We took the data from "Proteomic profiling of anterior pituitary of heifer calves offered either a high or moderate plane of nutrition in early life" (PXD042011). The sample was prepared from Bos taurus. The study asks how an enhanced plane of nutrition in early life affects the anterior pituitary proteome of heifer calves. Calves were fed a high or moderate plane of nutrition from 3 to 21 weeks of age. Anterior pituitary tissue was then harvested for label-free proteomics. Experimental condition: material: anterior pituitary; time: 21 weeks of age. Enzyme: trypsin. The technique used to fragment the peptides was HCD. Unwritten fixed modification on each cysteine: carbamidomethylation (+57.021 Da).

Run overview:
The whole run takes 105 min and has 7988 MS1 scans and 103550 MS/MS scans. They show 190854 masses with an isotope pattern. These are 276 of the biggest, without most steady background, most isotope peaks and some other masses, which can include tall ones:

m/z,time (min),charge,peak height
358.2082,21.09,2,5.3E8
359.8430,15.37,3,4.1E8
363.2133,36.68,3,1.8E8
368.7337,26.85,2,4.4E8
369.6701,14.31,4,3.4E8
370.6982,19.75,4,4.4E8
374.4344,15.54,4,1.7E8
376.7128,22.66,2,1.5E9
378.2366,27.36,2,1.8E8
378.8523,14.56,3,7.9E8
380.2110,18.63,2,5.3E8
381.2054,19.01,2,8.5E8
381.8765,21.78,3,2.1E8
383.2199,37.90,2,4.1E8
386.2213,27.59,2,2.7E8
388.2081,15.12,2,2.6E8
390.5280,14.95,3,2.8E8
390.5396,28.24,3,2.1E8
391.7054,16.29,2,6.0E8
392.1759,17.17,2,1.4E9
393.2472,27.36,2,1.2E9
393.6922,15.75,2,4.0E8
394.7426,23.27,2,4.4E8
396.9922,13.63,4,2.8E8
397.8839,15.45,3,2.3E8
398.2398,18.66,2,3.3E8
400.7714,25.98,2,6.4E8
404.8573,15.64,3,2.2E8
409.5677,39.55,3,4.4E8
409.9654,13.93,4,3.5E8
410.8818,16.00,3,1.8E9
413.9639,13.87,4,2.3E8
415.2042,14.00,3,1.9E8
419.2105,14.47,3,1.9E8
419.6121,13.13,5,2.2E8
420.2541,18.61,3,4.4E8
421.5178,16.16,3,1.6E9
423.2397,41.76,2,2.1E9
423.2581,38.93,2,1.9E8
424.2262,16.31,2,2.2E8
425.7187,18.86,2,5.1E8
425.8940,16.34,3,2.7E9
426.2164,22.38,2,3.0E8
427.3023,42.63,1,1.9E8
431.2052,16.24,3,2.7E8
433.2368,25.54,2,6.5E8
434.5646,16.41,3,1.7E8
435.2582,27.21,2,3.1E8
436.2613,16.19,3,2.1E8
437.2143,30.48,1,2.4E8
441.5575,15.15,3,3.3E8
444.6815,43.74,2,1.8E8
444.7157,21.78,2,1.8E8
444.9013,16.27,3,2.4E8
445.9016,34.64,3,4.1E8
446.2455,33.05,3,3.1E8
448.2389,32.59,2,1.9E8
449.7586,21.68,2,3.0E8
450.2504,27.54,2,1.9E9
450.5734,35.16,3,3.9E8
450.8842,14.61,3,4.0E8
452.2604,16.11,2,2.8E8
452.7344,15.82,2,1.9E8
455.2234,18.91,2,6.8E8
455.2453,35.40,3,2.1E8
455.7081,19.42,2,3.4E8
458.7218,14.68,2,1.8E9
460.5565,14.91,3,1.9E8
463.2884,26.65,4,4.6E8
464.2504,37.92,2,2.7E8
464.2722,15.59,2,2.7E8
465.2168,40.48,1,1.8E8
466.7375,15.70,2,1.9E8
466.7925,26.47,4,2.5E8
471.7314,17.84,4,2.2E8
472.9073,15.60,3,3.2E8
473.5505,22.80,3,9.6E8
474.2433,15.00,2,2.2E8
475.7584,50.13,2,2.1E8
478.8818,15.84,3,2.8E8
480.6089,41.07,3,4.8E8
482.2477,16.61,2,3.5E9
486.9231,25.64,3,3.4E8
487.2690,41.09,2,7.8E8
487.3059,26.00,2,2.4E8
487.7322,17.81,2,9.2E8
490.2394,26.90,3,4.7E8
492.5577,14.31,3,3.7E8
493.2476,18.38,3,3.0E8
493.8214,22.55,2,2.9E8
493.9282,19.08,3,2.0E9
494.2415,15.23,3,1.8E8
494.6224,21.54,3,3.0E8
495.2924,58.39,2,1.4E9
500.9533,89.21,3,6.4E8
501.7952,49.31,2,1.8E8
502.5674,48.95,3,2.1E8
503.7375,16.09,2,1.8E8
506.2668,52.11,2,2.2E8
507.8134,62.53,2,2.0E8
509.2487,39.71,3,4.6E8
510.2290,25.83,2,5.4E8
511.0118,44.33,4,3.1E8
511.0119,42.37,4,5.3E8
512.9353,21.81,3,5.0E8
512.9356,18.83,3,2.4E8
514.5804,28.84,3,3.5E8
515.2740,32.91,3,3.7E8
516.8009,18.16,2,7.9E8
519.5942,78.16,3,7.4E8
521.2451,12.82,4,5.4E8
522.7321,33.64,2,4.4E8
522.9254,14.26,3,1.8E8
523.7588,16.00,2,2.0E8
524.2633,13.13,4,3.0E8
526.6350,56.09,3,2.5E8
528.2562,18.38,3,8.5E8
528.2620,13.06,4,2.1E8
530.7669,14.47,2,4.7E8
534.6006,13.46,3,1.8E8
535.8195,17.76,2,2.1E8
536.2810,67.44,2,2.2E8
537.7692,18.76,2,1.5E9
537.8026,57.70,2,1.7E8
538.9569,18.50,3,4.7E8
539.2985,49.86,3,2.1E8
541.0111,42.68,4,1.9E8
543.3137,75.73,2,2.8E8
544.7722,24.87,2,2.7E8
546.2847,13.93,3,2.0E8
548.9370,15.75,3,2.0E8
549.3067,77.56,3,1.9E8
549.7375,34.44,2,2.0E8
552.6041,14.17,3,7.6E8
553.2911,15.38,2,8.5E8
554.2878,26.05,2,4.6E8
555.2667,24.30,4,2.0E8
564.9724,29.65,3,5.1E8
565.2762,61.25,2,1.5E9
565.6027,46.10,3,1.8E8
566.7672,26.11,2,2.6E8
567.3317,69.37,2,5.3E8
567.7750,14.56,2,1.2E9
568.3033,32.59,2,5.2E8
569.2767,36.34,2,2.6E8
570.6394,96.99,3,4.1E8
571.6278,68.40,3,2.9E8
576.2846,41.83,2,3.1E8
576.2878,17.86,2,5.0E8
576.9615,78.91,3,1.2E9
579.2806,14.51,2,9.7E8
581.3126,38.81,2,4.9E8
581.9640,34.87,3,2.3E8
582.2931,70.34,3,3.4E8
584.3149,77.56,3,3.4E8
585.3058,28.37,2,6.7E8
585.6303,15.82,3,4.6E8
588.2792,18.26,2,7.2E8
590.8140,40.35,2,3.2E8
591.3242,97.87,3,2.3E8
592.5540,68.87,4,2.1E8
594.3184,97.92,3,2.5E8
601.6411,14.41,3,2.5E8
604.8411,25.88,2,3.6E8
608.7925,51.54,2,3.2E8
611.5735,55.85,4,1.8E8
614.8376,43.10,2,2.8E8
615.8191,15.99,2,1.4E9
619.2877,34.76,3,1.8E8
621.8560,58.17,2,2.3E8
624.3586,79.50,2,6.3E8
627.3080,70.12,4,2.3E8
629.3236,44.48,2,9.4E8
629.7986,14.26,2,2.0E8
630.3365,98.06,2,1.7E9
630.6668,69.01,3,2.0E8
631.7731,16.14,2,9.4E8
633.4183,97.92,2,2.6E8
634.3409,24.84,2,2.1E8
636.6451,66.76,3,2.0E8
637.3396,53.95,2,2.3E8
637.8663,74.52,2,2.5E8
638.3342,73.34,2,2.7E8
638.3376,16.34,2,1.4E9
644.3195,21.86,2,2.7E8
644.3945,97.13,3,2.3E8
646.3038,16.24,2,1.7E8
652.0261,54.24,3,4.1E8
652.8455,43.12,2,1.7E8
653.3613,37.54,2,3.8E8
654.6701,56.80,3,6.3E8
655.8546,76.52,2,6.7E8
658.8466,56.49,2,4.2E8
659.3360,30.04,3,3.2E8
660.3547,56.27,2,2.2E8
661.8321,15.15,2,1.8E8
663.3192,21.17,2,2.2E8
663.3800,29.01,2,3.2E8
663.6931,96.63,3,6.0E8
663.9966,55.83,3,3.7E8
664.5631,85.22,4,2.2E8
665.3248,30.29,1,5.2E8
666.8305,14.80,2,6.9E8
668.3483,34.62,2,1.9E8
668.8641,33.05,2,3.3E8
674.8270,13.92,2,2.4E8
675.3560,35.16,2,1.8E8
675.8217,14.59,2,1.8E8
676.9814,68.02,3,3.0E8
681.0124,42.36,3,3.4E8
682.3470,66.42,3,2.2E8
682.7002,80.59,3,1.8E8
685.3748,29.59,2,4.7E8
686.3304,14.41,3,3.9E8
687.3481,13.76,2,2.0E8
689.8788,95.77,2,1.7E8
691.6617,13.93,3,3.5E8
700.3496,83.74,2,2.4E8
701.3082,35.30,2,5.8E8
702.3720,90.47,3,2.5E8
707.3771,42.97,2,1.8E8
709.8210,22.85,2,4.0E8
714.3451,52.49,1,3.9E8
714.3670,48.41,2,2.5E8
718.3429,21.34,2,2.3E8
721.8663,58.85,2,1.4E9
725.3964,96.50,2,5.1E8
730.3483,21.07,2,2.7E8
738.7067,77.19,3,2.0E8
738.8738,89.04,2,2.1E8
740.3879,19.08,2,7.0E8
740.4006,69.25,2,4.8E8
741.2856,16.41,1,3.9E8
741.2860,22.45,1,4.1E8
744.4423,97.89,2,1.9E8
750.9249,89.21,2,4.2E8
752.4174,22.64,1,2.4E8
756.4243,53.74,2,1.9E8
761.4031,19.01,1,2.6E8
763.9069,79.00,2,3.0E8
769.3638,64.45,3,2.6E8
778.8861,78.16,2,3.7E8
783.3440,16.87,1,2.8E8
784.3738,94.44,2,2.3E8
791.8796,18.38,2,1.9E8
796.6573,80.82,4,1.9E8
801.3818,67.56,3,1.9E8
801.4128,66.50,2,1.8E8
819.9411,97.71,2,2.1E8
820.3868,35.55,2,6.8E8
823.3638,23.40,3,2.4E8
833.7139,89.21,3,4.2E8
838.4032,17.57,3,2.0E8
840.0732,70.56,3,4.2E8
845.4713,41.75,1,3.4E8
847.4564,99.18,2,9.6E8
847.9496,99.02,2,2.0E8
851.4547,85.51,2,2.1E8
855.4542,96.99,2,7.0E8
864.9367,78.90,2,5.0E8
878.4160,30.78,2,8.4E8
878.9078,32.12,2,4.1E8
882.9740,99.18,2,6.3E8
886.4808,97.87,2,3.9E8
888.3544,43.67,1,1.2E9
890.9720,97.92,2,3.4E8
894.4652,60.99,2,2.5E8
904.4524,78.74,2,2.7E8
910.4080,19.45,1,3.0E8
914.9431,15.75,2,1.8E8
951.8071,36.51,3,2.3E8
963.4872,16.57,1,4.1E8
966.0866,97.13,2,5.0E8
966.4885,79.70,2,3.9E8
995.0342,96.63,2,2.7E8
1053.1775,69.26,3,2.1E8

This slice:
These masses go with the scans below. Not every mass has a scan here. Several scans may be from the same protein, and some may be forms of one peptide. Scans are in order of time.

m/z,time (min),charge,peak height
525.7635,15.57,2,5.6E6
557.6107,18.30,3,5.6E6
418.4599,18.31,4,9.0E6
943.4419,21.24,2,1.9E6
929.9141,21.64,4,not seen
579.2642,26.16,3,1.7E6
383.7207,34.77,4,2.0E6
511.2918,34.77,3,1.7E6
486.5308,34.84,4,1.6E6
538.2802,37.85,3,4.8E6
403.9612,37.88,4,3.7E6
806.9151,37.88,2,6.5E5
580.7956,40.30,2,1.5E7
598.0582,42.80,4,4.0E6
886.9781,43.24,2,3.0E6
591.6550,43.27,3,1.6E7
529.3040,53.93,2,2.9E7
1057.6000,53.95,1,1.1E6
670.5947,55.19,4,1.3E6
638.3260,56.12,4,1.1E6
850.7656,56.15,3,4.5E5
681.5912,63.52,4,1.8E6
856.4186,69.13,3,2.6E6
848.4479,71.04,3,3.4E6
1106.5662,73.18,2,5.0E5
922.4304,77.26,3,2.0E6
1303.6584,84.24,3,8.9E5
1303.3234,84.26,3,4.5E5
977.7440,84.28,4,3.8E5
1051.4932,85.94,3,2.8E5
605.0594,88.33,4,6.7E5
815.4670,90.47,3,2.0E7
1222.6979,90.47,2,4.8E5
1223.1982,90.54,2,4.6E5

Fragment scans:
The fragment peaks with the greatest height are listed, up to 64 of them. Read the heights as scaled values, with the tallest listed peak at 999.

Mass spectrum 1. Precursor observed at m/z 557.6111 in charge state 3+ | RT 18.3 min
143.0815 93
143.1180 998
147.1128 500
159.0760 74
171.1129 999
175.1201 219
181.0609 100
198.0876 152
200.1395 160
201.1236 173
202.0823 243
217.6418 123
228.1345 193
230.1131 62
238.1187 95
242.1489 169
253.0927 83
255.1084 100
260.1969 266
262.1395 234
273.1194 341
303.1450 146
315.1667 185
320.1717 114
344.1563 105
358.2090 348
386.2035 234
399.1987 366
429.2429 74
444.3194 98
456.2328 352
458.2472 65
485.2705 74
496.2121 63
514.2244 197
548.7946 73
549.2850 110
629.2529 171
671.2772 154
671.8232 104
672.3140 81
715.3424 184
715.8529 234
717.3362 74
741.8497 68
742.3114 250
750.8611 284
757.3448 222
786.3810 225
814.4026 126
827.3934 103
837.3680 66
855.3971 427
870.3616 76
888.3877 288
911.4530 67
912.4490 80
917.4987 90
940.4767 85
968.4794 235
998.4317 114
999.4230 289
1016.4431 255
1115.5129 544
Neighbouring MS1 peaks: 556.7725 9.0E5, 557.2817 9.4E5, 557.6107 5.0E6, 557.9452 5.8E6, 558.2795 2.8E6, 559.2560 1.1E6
Fragment assignments:
- 147.1128: y1
- 262.1395: y2
- 399.1987: y3
- 514.2244: y4
- 629.2529: y5
- 757.3448: y6
- 888.3877: y7
- 1016.4431: y8
- 1115.5129: y9
- 671.8232: y11^2
- 715.3424: y12^2
- 750.8611: y13^2
- 786.3810: y14^2
- 171.1129: b2
- 242.1489: b3
- 496.2121: y4-H2O
- 998.4317: y8-H2O
- 999.4230: y8-NH3
- 741.8497: y13-H2O^2
- 143.1180: a2
- 143.0815: int AA
- 159.0760: int AS
- 200.1395: int NI-CO
- 202.0823: int SN
- 228.1345: int NI
- 230.1131: int AAS
- 253.0927: int DH
- 255.1084: int ASN-H2O
- 273.1194: int ASN
- 315.1667: int SNI
- 344.1563: int AASN
- 386.2035: int ASNI
Peptide call: VAASNIVQMKDDHDK, firm
Protein: Proteasome subunit beta type-2 (PSMB2, Q5E9K0)

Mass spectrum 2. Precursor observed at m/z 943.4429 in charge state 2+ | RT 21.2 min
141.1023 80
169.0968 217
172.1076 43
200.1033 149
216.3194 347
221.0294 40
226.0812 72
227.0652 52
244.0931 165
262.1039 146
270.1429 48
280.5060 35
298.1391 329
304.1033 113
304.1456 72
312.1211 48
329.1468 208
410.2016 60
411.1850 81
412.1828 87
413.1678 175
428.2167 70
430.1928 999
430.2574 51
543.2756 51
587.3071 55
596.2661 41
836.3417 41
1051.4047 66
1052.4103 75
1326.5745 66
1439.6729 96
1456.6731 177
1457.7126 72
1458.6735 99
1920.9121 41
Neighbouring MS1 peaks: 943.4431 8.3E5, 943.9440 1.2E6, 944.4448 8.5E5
Fragment assignments:
- 262.1039: y2
- 430.1928: y4
- 543.2756: y5
- 1458.6735: y13
- 200.1033: b2
- 329.1468: b3
- 428.2167: b4
- 1456.6731: b13
- 244.0931: y2-H2O
- 412.1828: y4-H2O
- 413.1678: y4-NH3
- 312.1211: b3-NH3
- 410.2016: b4-H2O
- 411.1850: b4-NH3
- 596.2661: b6-NH3
- 1326.5745: b12-NH3
- 1439.6729: b13-NH3
- 172.1076: a2
- 141.1023: int PA-CO
- 169.0968: int PA
- 298.1391: int PAE
Peptide call: QAEVANQETKEDLPAEN, good
Protein: Non-histone chromosomal protein HMG-14 (HMGN1, P02316)

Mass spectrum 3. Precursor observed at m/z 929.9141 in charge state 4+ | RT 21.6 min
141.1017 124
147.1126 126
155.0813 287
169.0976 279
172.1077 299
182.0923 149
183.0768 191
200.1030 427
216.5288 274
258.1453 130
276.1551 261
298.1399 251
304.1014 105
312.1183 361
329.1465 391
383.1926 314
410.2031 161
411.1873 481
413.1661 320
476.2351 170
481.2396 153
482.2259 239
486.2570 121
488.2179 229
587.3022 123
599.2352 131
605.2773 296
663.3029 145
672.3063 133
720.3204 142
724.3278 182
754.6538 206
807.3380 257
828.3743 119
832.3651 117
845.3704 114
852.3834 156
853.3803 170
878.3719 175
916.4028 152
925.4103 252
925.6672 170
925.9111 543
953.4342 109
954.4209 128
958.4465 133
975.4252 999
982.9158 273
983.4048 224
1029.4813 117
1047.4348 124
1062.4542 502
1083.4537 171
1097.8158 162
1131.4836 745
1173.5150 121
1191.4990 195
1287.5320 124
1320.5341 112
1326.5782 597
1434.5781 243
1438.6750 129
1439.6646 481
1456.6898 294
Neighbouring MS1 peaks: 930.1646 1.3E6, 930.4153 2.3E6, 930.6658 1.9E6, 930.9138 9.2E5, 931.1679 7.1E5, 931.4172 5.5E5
Against scan 2, this peptide measures about 1830.76 Da heavier. Shared peaks include that scan's b2, b3 and b13.
Fragment assignments:
- 147.1126: y1
- 276.1551: y2
- 476.2351: y4
- 605.2773: y5
- 807.3380: y7
- 878.3719: y8
- 975.4252: y9
- 488.2179: y9^2
- 1062.4542: y10
- 1191.4990: y11
- 1320.5341: y12
- 1434.5781: y13
- 832.3651: y15^2
- 200.1030: b2
- 329.1465: b3
- 672.3063: b12^2
- 1456.6898: b13
- 258.1453: y2-H2O
- 182.0923: b2-H2O
- 183.0768: b2-NH3
- 312.1183: b3-NH3
- 410.2031: b4-H2O
- 411.1873: b4-NH3
- 481.2396: b5-H2O
- 482.2259: b5-NH3
- 724.3278: b7-NH3
- 852.3834: b8-H2O
- 953.4342: b9-H2O
- 954.4209: b9-NH3
- 1326.5782: b12-NH3
- 663.3029: b12-H2O^2
- 1438.6750: b13-H2O
- 1439.6646: b13-NH3
- 172.1077: a2
- 925.6672: parent-NH3^4
- 141.1017: int PA-CO
- 169.0976: int PA
- 298.1399: int PAE
- 486.2570: int KEDL
- 853.3803: b8-H2O iso1
- 925.9111: parent-NH3^4 iso1
Peptide call: QAEVANQETKEDLPAENGETKNEESPASDEAEEK, good
Protein: Non-histone chromosomal protein HMG-14 (HMGN1, P02316)

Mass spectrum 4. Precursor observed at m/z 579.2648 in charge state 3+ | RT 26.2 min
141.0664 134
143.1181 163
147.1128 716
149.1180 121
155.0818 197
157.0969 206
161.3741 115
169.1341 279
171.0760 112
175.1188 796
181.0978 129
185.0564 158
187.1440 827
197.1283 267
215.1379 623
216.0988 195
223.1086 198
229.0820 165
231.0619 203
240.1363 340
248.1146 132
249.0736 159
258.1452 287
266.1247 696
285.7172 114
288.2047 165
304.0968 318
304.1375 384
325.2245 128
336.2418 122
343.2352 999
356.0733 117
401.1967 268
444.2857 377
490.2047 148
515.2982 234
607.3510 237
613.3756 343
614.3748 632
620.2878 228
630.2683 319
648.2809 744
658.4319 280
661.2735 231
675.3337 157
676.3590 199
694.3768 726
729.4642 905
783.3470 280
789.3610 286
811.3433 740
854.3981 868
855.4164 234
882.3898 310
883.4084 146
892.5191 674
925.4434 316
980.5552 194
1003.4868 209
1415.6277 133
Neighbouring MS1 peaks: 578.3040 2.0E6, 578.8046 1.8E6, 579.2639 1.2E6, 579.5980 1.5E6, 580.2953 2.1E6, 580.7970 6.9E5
Fragment assignments:
- 147.1128: y1
- 343.2352: y3
- 444.2857: y4
- 607.3510: y5
- 694.3768: y6
- 854.3981: y7
- 925.4434: y8
- 490.2047: b4
- 648.2809: b6
- 811.3433: b7
- 882.3898: b8
- 325.2245: y3-H2O
- 676.3590: y6-H2O
- 630.2683: b6-H2O
- 620.2878: a6
- 783.3470: a7
- 304.0968: int MDG
Peptide call: SRMDGTYACSYTPVK, firm
Protein: Filamin B (FLNB, E1BKX7)

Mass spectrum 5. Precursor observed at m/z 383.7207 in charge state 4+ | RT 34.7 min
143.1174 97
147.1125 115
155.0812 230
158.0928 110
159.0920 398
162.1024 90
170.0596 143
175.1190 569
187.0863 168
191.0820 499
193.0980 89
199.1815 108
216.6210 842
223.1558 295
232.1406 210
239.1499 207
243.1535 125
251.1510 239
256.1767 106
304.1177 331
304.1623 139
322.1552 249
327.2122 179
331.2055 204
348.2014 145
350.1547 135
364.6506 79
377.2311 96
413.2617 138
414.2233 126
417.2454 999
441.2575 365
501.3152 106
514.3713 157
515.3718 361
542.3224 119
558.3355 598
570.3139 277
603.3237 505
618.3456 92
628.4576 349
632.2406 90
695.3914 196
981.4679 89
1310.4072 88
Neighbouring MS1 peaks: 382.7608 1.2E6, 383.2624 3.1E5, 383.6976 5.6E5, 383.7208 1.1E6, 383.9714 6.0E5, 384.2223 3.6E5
Fragment assignments:
- 175.1190: y1
- 232.1406: y2
- 331.2055: y3
- 501.3152: y5
- 558.3355: y6
- 695.3914: y7
- 348.2014: y7^2
- 603.3237: y12^2
- 256.1767: b2
- 327.2122: b3
- 570.3139: b5
- 158.0928: y1-NH3
- 239.1499: b2-NH3
- 542.3224: a5
- 414.2233: int RAW
- 159.0920: W immonium
Peptide call: VRAWGPGLHGGIVGR, firm
Protein: Filamin B (FLNB, E1BKX7)

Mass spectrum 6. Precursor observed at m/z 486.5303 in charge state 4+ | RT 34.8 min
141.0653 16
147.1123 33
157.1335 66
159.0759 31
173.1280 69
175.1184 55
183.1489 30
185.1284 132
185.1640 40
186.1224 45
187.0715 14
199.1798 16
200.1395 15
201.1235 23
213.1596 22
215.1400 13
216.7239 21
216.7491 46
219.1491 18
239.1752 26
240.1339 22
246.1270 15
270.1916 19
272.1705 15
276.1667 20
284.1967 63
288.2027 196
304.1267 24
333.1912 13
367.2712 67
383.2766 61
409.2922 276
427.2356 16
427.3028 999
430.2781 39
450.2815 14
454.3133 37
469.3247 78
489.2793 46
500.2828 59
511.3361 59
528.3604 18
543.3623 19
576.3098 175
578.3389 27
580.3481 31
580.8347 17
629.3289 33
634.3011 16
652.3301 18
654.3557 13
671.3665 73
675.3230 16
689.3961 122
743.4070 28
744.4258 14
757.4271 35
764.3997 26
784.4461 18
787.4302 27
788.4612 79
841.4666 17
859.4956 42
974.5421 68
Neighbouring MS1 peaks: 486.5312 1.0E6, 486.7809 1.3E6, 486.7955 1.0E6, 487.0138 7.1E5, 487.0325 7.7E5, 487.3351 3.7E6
Fragment assignments:
- 147.1123: y1
- 450.2815: y3
- 578.3389: y4
- 764.3997: y6
- 974.5421: y8
- 270.1916: b2
- 383.2766: b3
- 454.3133: b4
- 511.3361: b5
- 671.3665: b6
- 784.4461: b7
- 841.4666: b8
- 219.1491: b4-NH3^2
Peptide call: RLIAGCIGKPLGEQFRK, good
Protein: Exportin-5 (XPO5, F1MUF1)
Another precursor seems to contribute: IAVISGVGTR [z=2] - y1 175.1184, b2 185.1284, y2 276.1667, b3 284.1967, y5 489.2793, y6 576.3098, y7 689.3961, y8 788.4612, y9 859.4956

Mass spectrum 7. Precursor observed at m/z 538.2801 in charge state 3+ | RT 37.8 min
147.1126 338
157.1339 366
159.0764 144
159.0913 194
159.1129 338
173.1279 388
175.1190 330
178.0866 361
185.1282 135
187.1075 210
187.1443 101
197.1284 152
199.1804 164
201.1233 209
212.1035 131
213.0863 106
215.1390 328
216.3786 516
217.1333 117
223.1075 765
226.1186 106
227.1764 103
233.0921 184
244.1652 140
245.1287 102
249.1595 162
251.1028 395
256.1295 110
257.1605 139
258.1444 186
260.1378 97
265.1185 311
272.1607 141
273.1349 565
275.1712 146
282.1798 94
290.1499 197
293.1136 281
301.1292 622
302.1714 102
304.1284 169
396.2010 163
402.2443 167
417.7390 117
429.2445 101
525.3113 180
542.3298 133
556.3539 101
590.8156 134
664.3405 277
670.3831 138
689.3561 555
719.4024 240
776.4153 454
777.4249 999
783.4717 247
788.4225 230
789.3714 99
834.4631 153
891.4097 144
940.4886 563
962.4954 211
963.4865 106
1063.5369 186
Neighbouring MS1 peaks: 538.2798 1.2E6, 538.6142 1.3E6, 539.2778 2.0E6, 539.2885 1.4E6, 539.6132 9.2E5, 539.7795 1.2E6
Fragment assignments:
- 147.1126: y1
- 275.1712: y2
- 525.3113: y4
- 776.4153: y7
- 962.4954: y8
- 1063.5369: y9
- 251.1028: b2
- 257.1605: y2-H2O
- 258.1444: y2-NH3
- 233.0921: b2-H2O
- 223.1075: a2
- 301.1292: int WGG
- 302.1714: int SIT
- 159.0913: W immonium
Peptide call: YSVSITWGGHHIQK, firm
Protein: Filamin B (FLNB, E1BKX7)

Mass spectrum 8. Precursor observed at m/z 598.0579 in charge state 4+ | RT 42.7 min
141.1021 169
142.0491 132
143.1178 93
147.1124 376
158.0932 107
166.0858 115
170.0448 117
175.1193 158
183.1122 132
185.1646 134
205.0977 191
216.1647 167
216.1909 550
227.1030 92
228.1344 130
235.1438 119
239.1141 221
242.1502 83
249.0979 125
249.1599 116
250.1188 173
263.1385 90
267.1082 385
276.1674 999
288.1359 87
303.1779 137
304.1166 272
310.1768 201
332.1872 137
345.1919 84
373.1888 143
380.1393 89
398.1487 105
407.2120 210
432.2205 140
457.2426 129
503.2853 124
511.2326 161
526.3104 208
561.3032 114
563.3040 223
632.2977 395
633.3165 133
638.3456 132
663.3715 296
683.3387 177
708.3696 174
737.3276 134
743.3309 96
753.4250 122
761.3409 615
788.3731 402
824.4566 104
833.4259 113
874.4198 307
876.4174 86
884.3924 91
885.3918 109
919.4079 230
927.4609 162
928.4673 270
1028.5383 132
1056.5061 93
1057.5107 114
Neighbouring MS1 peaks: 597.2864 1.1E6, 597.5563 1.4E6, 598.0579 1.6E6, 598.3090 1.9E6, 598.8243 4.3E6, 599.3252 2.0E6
Fragment assignments:
- 175.1193: y1
- 276.1674: y2
- 561.3032: y5
- 708.3696: y6
- 633.3165: y11^2
- 228.1344: b2
- 158.0932: y1-NH3
- 373.1888: y3-H2O
Peptide call: INGLENRVEVGKDQEFAVDTR, good
Protein: Filamin B (FLNB, E1BKX7)
Another precursor seems to contribute: HEMLPEFYK [z=2] - y1 147.1124, b2 267.1082, y2 310.1768, b3 398.1487, y3 457.2426, b4 511.2326, y5 683.3387, b6 737.3276, y7 927.4609, y8 1056.5061

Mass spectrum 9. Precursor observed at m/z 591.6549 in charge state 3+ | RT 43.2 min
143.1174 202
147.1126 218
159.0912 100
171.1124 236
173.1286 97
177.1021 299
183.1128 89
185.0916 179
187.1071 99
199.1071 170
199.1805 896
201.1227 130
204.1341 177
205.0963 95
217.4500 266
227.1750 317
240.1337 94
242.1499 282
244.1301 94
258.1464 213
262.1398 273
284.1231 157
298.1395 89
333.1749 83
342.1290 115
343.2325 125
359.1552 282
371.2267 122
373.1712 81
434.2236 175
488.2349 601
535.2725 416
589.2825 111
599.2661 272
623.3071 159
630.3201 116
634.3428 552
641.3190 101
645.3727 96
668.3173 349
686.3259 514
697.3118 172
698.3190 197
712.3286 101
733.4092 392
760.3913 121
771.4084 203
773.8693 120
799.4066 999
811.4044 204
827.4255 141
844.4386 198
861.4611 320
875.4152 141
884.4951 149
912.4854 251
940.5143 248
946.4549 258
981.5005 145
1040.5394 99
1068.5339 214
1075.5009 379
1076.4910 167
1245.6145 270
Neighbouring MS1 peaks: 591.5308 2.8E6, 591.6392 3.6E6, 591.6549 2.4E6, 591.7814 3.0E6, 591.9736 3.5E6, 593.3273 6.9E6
Fragment assignments:
- 147.1126: y1
- 204.1341: y2
- 333.1749: y3
- 434.2236: y4
- 535.2725: y5
- 634.3428: y6
- 733.4092: y7
- 861.4611: y8
- 686.3259: b7
- 799.4066: b8
- 912.4854: b9
- 1040.5394: b10
- 187.1071: y2-NH3
- 844.4386: y8-NH3
- 668.3173: b7-H2O
- 771.4084: a8
- 884.4951: a9
- 240.1337: int GSL-H2O
- 258.1464: int GSL
- 371.2267: int GSLI
Peptide call: NRPSSGSLIQVVTTEGK, firm
Protein: Dihydropteridine reductase (QDPR, Q3T0Z7)

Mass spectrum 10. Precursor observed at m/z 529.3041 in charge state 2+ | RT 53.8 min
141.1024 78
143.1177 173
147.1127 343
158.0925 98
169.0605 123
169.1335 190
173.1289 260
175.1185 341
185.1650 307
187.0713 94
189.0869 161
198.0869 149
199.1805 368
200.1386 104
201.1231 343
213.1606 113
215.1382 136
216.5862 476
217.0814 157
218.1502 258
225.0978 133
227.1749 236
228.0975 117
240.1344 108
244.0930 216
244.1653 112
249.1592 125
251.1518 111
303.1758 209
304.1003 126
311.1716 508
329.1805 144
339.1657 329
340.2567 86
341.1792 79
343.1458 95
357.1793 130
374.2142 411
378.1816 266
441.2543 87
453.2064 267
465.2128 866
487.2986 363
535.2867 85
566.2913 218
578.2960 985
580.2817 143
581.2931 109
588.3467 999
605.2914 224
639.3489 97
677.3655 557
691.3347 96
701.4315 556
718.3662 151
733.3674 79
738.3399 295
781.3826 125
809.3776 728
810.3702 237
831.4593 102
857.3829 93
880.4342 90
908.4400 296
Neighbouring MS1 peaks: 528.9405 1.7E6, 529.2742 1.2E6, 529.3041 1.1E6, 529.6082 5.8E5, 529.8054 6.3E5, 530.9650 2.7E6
Fragment assignments:
- 175.1185: y1
- 303.1758: y3
- 374.2142: y4
- 487.2986: y5
- 588.3467: y6
- 701.4315: y7
- 187.0713: b2
- 244.0930: b3
- 357.1793: b4
- 158.0925: y1-NH3
- 169.0605: b2-H2O
- 339.1657: b4-H2O
- 329.1805: a4
Peptide call: EGGLLTLAGAR, firm
Protein: Dihydropteridine reductase (QDPR, Q3T0Z7)

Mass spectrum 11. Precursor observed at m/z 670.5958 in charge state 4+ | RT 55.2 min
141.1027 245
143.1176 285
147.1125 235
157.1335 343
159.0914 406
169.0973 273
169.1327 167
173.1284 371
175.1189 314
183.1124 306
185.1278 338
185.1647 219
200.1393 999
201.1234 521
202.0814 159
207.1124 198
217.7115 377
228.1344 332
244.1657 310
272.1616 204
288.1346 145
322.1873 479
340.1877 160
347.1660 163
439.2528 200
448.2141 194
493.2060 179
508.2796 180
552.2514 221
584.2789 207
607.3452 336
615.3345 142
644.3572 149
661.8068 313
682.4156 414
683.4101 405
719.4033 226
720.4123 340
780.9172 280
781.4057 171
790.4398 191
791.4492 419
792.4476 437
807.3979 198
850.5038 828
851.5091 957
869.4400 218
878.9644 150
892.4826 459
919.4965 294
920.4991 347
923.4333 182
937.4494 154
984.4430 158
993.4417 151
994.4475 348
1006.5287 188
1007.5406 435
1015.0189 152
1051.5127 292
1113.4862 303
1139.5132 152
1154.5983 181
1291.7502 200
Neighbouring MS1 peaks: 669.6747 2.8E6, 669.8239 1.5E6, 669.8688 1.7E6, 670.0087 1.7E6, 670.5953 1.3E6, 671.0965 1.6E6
Fragment assignments:
- 175.1189: y1
- 615.3345: y11^2
- 780.9172: y14^2
- 878.9644: y16^2
- 1015.0189: y19^2
- 552.2514: b5
- 923.4333: b9
Peptide call: KN(+0.98)GNHVANSPVSIMVVQSEIGDARR, tentative; alternatively KNGN(+0.98)HVANSPVSIMVVQSEIGDARR, speculative
Positional isomers that this scan does not fully resolve.
Protein: Filamin B (FLNB, E1BKX7), if the peptide is right

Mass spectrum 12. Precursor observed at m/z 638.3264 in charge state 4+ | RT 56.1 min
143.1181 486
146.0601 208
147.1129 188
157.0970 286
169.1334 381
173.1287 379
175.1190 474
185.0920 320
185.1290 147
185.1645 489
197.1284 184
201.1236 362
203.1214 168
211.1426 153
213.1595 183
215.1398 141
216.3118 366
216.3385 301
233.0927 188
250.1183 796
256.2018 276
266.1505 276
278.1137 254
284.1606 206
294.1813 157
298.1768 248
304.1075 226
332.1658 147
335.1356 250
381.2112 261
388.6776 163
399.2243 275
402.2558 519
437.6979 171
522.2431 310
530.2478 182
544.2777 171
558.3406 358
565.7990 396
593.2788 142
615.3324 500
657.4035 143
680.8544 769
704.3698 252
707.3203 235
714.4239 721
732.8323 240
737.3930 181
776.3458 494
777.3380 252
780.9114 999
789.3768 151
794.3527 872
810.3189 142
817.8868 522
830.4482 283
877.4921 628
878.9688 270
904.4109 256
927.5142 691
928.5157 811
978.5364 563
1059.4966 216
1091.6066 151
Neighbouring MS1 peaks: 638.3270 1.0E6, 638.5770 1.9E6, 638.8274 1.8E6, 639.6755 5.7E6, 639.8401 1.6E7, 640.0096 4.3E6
Fragment assignments:
- 175.1190: y1
- 402.2558: y3
- 565.7990: y10^2
- 615.3324: y11^2
- 680.8544: y12^2
- 737.3930: y13^2
- 780.9114: y14^2
- 830.4482: y15^2
- 878.9688: y16^2
- 522.2431: b5
- 593.2788: b6
- 707.3203: b7
- 794.3527: b8
- 776.3458: b8-H2O
- 388.6776: b8-H2O^2
- 437.6979: b9-NH3^2
- 1059.4966: b11-H2O
- 530.2478: b11-H2O^2
- 266.1505: int SPV-H2O
- 284.1606: int SPV
- 332.1658: int SIM
Peptide call: NGNHVANSPVSIMVVQSEIGDARR, firm
Protein: Filamin B (FLNB, E1BKX7)
Another precursor seems to contribute: SPLTYGVGVLNR [z=2] - b2 185.0920, b3 298.1768, b4 399.2243, y6 657.4035, y7 714.4239, y8 877.4921, y9 978.5364

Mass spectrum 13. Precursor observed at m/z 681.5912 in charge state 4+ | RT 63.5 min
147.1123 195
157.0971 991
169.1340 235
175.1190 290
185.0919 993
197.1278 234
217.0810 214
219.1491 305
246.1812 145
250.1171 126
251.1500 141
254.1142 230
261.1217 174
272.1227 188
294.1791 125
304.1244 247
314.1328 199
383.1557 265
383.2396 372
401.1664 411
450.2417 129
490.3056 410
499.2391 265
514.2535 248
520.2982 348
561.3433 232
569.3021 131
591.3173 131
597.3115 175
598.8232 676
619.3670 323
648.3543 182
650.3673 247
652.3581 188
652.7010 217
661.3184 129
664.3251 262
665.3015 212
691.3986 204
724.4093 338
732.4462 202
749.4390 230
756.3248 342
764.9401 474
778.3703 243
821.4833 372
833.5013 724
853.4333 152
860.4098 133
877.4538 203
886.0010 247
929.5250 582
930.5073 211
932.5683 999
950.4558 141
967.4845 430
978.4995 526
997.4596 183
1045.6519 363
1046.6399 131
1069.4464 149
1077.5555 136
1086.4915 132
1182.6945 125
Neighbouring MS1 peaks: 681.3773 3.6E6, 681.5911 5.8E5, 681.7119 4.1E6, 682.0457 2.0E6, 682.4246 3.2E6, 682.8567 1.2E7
Fragment assignments:
- 175.1190: y1
- 598.8232: y11^2
- 648.3543: y12^2
- 756.3248: b6
- 1069.4464: b9
- 665.3015: b11^2
Peptide call: FNDEHIPESPYVVPVIAPSDDARR, good
Protein: Filamin B (FLNB, E1BKX7)
Another precursor seems to contribute: SPSELFAQHIVTIVHHVK [z=3] - y1 147.1123, b2 185.0919, y2 246.1812, b3 272.1227, y3 383.2396, b4 401.1664, b5 514.2535, y4 520.2982, y5 619.3670, b6 661.3184, y6 732.4462, y7 833.5013, b8 860.4098, y8 932.5683, y9 1045.6519

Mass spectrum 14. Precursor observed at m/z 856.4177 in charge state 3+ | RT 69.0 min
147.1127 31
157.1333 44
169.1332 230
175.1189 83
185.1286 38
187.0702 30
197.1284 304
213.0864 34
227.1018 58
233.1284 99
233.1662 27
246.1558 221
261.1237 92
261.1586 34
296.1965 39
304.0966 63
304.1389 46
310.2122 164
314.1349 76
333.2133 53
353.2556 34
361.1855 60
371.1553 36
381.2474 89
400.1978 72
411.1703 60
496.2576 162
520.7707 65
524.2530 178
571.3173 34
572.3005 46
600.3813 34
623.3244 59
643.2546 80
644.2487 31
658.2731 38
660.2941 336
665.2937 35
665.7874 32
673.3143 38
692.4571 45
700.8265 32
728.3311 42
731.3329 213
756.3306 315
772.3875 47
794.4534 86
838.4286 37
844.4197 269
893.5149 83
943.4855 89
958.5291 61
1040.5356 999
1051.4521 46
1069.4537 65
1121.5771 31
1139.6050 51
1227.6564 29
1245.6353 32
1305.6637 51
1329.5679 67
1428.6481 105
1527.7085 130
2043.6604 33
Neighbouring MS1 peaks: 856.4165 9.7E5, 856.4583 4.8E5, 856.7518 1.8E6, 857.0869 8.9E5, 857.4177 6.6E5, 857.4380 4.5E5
Relative to scan 13, the neutral mass is about 156.10 Da lighter. The peaks in common include scan 13's b6, b9, b11^2 and y1. Moved by the same mass, divided by the ion's charge: that scan's y11^2 to 520.7707 (y10^2 here).
Fragment assignments:
- 175.1189: y1
- 246.1558: y2
- 361.1855: y3
- 660.2941: y6
- 731.3329: y7
- 844.4197: y8
- 943.4855: y9
- 1040.5356: y10
- 520.7707: y10^2
- 1139.6050: y11
- 643.2546: b5
- 756.3306: b6
- 1069.4537: b9
- 1329.5679: b11
- 665.2937: b11^2
- 1428.6481: b12
- 1527.7085: b13
- 1051.4521: b9-H2O
- 728.3311: a6
- 157.1333: int IA-CO
- 169.1332: int VP-CO
- 185.1286: int IA
- 187.0702: int DA
- 197.1284: int VP
- 227.1018: int PE
- 233.1284: int PY-CO
- 261.1237: int PY
- 296.1965: int VVP
- 310.2122: int PVI
- 314.1349: int PES
- 371.1553: int APSD
- 381.2474: int PVIA
- 673.3143: int PESPYV
Peptide call: FNDEHIPESPYVVPVIAPSDDAR, firm
Protein: Filamin B (FLNB, E1BKX7)

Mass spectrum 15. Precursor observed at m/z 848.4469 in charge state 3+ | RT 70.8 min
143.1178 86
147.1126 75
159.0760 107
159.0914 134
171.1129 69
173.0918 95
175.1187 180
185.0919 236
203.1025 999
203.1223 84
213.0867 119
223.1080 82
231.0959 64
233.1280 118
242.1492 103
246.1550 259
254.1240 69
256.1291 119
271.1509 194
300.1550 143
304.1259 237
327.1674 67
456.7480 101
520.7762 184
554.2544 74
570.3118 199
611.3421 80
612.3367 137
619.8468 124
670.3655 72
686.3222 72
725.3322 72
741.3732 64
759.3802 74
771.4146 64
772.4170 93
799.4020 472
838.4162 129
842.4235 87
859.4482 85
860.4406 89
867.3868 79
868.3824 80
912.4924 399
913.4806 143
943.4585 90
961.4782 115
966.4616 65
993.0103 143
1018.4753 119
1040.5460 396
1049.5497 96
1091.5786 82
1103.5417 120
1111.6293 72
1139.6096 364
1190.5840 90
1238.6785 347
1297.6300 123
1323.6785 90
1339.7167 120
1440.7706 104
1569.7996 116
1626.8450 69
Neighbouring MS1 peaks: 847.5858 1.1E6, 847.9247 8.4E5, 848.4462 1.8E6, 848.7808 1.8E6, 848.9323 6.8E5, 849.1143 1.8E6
Relative to scan 9, this peptide measures about 770.38 Da heavier. Recurring here: scan 9's b7, b8, b9 and b10. Moved by the same mass: scan 9's y3 to 1103.5417 (y11 here).
Fragment assignments:
- 203.1025: y2
- 1103.5417: y11
- 271.1509: b2
- 686.3222: b7
- 799.4020: b8
- 912.4924: b9
- 456.7480: b9^2
- 1040.5460: b10
- 520.7762: b10^2
- 1139.6096: b11
- 570.3118: b11^2
- 1238.6785: b12
- 619.8468: b12^2
- 1339.7167: b13
- 670.3655: b13^2
- 1440.7706: b14
- 1569.7996: b15
- 1626.8450: b16
- 993.0103: b19^2
- 1049.5497: b20^2
- 185.0919: y2-H2O
- 256.1291: y3-H2O
- 327.1674: y4-H2O
- 254.1240: b2-NH3
- 611.3421: b12-NH3^2
- 1091.5786: b21-NH3^2
- 159.0760: int AS
- 173.0918: int TA
- 213.0867: int TE-H2O
- 231.0959: int TE
- 242.1492: int IQ
Peptide call: NRPSSGSLIQVVTTEGKTELTAASP, firm
Protein: Dihydropteridine reductase (QDPR, Q3T0Z7)

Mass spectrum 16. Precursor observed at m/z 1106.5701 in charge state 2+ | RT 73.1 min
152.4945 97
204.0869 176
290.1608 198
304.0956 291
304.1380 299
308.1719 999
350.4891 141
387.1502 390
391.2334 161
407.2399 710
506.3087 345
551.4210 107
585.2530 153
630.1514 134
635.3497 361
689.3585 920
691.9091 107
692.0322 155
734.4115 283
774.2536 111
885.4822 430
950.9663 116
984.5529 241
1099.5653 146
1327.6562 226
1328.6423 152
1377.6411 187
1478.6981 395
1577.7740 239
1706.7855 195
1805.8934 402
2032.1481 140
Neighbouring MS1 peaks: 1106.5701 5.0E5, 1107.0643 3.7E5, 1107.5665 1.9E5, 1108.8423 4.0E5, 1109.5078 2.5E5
Fragment assignments:
- 391.2334: y3
- 689.3585: y6
- 885.4822: y8
- 984.5529: y9
- 1099.5653: y10
- 1377.6411: y12
- 1478.6981: y13
- 1577.7740: y14
- 1805.8934: y16
- 308.1719: b3
- 407.2399: b4
- 506.3087: b5
- 635.3497: b6
- 734.4115: b7
- 1327.6562: b12
- 290.1608: b3-H2O
- 950.9663: b18-H2O^2
Peptide call: GLHVVEVTYDDVPVPNSPFK, firm
Protein: Filamin B (FLNB, E1BKX7)

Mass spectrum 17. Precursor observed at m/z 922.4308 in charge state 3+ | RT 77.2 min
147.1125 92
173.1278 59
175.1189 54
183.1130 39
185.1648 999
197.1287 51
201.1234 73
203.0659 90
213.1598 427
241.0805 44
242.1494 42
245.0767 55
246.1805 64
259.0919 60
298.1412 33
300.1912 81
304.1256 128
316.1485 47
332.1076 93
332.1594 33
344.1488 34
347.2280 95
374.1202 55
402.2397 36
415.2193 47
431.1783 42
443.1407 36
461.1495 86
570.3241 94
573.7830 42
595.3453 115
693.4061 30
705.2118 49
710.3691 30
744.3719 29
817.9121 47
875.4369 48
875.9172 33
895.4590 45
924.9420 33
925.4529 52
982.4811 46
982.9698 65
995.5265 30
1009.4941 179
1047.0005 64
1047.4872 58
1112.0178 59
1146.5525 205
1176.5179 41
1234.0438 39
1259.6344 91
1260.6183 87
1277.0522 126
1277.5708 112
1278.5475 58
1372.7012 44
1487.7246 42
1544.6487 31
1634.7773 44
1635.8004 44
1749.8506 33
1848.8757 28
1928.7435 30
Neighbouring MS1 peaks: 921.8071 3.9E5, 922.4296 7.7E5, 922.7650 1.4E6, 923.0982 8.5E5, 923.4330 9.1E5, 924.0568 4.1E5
Fragment assignments:
- 147.1125: y1
- 246.1805: y2
- 347.2280: y3
- 595.3453: y5
- 710.3691: y6
- 895.4590: y8
- 1009.4941: y9
- 1146.5525: y10
- 573.7830: y10^2
- 1259.6344: y11
- 1372.7012: y12
- 1487.7246: y13
- 744.3719: y13^2
- 817.9121: y14^2
- 1749.8506: y15
- 875.4369: y15^2
- 1848.8757: y16
- 924.9420: y16^2
- 982.4811: y17^2
- 1047.0005: y18^2
- 1277.0522: y22^2
- 213.1598: b2
- 300.1912: b3
- 415.2193: b4
- 1278.5475: b11
- 185.1648: a2
- 173.1278: int LS-CO
- 183.1130: int LS-H2O
- 201.1234: int LS
- 203.0659: int SD
- 241.0805: int EE-H2O
- 245.0767: int DE
- 259.0919: int EE
- 298.1412: int LSD-H2O
- 316.1485: int LSD
- 332.1076: int SDE
- 374.1202: int DEE
- 461.1495: int SDEE
Peptide call: VLSDEEEDVDFDIIHNANDTFTVK, firm
Protein: Filamin B (FLNB, E1BKX7)

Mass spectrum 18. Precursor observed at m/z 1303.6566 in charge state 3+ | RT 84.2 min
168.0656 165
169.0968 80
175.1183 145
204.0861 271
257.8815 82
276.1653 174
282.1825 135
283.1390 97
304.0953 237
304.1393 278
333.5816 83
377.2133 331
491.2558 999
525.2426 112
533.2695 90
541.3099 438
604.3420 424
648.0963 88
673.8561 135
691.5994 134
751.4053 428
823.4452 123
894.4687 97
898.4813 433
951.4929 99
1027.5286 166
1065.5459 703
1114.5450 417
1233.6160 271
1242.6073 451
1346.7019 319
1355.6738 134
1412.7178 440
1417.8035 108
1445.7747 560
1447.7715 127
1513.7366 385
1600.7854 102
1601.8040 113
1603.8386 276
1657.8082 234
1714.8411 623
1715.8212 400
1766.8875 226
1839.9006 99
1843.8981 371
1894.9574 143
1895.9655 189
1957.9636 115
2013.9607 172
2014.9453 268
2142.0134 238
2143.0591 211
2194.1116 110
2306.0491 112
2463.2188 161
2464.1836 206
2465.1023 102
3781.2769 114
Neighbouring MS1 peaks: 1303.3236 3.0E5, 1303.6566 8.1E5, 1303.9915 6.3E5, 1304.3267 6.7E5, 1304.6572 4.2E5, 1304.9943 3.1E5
Fragment assignments:
- 175.1183: y1
- 276.1653: y2
- 377.2133: y3
- 491.2558: y4
- 604.3420: y5
- 751.4053: y6
- 898.4813: y7
- 1027.5286: y8
- 1114.5450: y9
- 1242.6073: y10
- 1355.6738: y11
- 1412.7178: y12
- 1513.7366: y13
- 1600.7854: y14
- 1657.8082: y15
- 1714.8411: y16
- 1843.8981: y17
- 2013.9607: y19
- 2142.0134: y21
- 2463.2188: y24
- 541.3099: b5
- 823.4452: b8
- 894.4687: b9
- 951.4929: b10
- 1065.5459: b11
- 533.2695: b11^2
- 1233.6160: b13
- 1346.7019: b14
- 673.8561: b14^2
- 1445.7747: b15
- 1603.8386: b17
- 1766.8875: b18
- 1894.9574: b20
- 2194.1116: b23
- 1895.9655: y38-H2O^2
- 169.0968: int PA
- 283.1390: int PGQ
Peptide call: VRVGEPGQAGNPALVSAYGAGLEGGSTGIQSEFFINTTR selected as M+1, firm
Protein: Filamin B (FLNB, E1BKX7)

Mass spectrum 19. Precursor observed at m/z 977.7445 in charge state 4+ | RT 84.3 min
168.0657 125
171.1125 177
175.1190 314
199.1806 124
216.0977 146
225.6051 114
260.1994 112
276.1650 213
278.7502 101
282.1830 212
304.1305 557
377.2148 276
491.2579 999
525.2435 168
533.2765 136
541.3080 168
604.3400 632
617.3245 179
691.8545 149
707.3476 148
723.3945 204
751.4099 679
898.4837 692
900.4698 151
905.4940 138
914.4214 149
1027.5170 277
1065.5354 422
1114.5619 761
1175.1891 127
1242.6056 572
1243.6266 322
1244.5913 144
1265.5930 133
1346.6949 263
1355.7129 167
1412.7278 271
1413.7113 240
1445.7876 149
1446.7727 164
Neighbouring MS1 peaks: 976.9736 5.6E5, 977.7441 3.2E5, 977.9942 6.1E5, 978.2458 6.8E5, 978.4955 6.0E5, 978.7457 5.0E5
Fragment assignments:
- 175.1190: y1
- 276.1650: y2
- 377.2148: y3
- 491.2579: y4
- 604.3400: y5
- 751.4099: y6
- 898.4837: y7
- 1027.5170: y8
- 1114.5619: y9
- 1242.6056: y10
- 1355.7129: y11
- 1412.7278: y12
- 541.3080: b5
- 1065.5354: b11
- 533.2765: b11^2
- 617.3245: b13^2
- 1346.6949: b14
- 1445.7876: b15
- 723.3945: b15^2
- 1413.7113: y28-NH3^2
- 171.1125: int GL
- 216.0977: int QS
- 282.1830: int PAL
- 525.2435: int PGQAGN
Peptide call: VRVGEPGQAGNPALVSAYGAGLEGGSTGIQSEFFINTTR, good
Protein: Filamin B (FLNB, E1BKX7)

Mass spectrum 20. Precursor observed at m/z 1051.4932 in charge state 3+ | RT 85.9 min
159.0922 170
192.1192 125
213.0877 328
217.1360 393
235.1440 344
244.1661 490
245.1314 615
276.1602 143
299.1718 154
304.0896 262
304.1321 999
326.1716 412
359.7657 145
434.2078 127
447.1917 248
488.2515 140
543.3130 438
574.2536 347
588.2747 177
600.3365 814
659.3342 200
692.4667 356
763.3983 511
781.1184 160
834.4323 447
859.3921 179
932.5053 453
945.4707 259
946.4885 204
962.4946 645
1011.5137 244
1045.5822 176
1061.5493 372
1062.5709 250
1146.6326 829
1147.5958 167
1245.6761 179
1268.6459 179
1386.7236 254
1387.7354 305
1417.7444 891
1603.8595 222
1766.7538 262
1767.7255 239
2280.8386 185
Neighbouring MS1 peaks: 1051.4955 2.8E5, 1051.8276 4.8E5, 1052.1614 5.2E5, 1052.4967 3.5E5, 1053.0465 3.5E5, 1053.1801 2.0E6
Fragment assignments:
- 276.1602: y2
- 543.3130: y5
- 600.3365: y6
- 763.3983: y7
- 834.4323: y8
- 962.4946: y9
- 1061.5493: y10
- 1386.7236: y13
- 447.1917: b4
- 1766.7538: b16
- 945.4707: y9-NH3
- 299.1718: int VQA
- 326.1716: int PDL
- 1387.7354: y13 iso1
Peptide call: DSPFMAYIHPASGDYNPDLVQAYGPGLEK, good
Protein: Filamin B (FLNB, E1BKX7)

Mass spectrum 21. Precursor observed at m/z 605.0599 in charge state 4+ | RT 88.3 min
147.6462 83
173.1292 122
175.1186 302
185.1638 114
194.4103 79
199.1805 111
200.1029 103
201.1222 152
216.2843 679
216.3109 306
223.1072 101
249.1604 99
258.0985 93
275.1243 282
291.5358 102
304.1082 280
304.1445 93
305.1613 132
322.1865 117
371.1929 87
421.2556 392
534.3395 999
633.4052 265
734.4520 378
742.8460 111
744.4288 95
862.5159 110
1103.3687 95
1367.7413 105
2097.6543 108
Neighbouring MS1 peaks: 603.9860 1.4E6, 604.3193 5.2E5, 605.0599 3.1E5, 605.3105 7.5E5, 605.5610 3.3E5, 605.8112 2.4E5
Fragment assignments:
- 175.1186: y1
- 322.1865: y2
- 421.2556: y3
- 534.3395: y4
- 633.4052: y5
- 734.4520: y6
- 862.5159: y7
- 275.1243: b2
- 305.1613: y2-NH3
- 173.1292: int LS-CO
- 200.1029: int AQ
- 201.1222: int LS
Peptide call: HHSDFLSHYFGGVAQTVLVFR, good
Protein: Primary amine oxidase, liver isozyme (Q29437)

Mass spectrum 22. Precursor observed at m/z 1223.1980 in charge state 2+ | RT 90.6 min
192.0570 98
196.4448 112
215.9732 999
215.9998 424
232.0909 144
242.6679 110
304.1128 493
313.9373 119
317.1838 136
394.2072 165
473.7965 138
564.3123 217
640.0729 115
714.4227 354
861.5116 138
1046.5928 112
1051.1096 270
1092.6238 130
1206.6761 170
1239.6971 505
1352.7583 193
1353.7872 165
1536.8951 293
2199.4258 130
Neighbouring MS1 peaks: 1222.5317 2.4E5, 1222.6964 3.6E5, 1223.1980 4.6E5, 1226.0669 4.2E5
Fragment assignments:
- 714.4227: y6
- 1239.6971: y11
- 1352.7583: y12
- 1536.8951: y14
- 232.0909: b3
- 394.2072: int PPGAA
Peptide call: SSGLPPGAAAVALLPVTLDTPVNRK selected as M+1, tentative
Protein: Dihydropteridine reductase (QDPR, Q3T0Z7), if the peptide is right

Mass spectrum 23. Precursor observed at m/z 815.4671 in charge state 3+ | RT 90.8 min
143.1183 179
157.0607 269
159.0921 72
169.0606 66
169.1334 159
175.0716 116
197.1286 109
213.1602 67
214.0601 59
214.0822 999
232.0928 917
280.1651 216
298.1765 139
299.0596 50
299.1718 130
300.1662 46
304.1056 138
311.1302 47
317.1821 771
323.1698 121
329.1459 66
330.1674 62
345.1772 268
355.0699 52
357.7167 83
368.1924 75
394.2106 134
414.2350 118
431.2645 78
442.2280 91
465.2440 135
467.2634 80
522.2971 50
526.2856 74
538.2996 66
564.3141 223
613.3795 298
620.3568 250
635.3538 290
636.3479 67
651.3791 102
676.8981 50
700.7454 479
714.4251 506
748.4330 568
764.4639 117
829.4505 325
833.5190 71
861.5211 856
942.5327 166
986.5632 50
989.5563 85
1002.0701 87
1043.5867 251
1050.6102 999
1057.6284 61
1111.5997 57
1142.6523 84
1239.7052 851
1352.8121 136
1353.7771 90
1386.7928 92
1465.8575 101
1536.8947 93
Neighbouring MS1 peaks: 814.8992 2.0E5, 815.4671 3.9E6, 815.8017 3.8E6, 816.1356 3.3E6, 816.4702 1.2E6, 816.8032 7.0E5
Fragment assignments:
- 613.3795: y5
- 714.4251: y6
- 357.7167: y6^2
- 829.4505: y7
- 942.5327: y8
- 1043.5867: y9
- 522.2971: y9^2
- 1142.6523: y10
- 1239.7052: y11
- 620.3568: y11^2
- 676.8981: y12^2
- 1465.8575: y13
- 1536.8947: y14
- 1050.6102: y21^2
- 175.0716: b2
- 232.0928: b3
- 345.1772: b4
- 442.2280: b5
- 157.0607: b2-H2O
- 214.0822: b3-H2O
- 317.1821: a4
- 414.2350: a5
- 169.1334: int PV-CO
- 197.1286: int PV
- 280.1651: int PVT-H2O
- 298.1765: int PVT
- 323.1698: int PPGA
- 330.1674: int TLD
- 368.1924: int PGAAA
- 394.2106: int PPGAA
- 465.2440: int PPGAAA
- 467.2634: int PGAAAV
- 526.2856: int PVTLD
Peptide call: SSGLPPGAAAVALLPVTLDTPVNRK, firm
Protein: Dihydropteridine reductase (QDPR, Q3T0Z7)

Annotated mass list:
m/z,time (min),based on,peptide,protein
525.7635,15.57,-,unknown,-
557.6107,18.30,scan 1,VAASNIVQMKDDHDK,PSMB2
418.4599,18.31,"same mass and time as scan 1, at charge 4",VAASNIVQMKDDHDK,PSMB2
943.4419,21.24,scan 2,QAEVANQETKEDLPAEN,HMGN1
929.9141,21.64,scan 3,QAEVANQETKEDLPAENGETKNEESPASDEAEEK,HMGN1
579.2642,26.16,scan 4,SRMDGTYACSYTPVK,FLNB
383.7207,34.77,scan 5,VRAWGPGLHGGIVGR,FLNB
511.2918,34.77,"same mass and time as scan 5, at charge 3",VRAWGPGLHGGIVGR,FLNB
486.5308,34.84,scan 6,RLIAGCIGKPLGEQFRK,XPO5
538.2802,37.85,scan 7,YSVSITWGGHHIQK,FLNB
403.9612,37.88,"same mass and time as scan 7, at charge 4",YSVSITWGGHHIQK,FLNB
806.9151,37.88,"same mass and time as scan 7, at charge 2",YSVSITWGGHHIQK,FLNB
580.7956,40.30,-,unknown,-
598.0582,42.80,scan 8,INGLENRVEVGKDQEFAVDTR,FLNB
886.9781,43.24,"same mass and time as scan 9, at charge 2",NRPSSGSLIQVVTTEGK,QDPR
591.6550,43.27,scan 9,NRPSSGSLIQVVTTEGK,QDPR
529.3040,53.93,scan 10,EGGLLTLAGAR,QDPR
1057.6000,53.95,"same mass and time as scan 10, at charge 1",EGGLLTLAGAR,QDPR
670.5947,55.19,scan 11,KN(+0.98)GNHVANSPVSIMVVQSEIGDARR (uncertain),"FLNB, if the peptide is right"
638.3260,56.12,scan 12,NGNHVANSPVSIMVVQSEIGDARR,FLNB
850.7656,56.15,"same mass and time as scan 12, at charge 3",NGNHVANSPVSIMVVQSEIGDARR,FLNB
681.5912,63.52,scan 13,FNDEHIPESPYVVPVIAPSDDARR,FLNB
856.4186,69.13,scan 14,FNDEHIPESPYVVPVIAPSDDAR,FLNB
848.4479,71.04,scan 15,NRPSSGSLIQVVTTEGKTELTAASP,QDPR
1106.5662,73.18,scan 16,GLHVVEVTYDDVPVPNSPFK,FLNB
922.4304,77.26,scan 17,VLSDEEEDVDFDIIHNANDTFTVK,FLNB
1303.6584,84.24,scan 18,VRVGEPGQAGNPALVSAYGAGLEGGSTGIQSEFFINTTR selected as M+1,FLNB
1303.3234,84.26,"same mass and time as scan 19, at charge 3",VRVGEPGQAGNPALVSAYGAGLEGGSTGIQSEFFINTTR,FLNB
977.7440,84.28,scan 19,VRVGEPGQAGNPALVSAYGAGLEGGSTGIQSEFFINTTR,FLNB
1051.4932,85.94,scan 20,DSPFMAYIHPASGDYNPDLVQAYGPGLEK,FLNB
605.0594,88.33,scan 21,HHSDFLSHYFGGVAQTVLVFR,"Primary amine oxidase, liver isozyme (Q29437)"
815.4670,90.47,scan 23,SSGLPPGAAAVALLPVTLDTPVNRK,QDPR
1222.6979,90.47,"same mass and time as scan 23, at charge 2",SSGLPPGAAAVALLPVTLDTPVNRK,QDPR
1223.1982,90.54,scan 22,SSGLPPGAAAVALLPVTLDTPVNRK selected as M+1 (uncertain),"QDPR, if the peptide is right"

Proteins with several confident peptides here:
- Scans 2 and 3: 2 peptides of Non-histone chromosomal protein HMG-14 (HMGN1, P02316). These scans cover residues 63-96 of its 101 residues.
- Scans 4, 5, 7, 8, 12, 13, 14, 16, 17, 18, 19 and 20: 11 peptides of Filamin B (FLNB, E1BKX7). These scans cover residues 523-536, 552-566, 629-657, 698-712, 787-810, 949-969, 1300-1319, 2012-2035, 2297-2320 and 2404-2442 of its 2633 residues. Scan 11 may belong here too.
- Scans 9, 10, 15 and 23: 4 peptides of Dihydropteridine reductase (QDPR, Q3T0Z7). These scans cover residues 126-136, 166-190 and 218-242 of its 242 residues. Scan 22 may belong here too.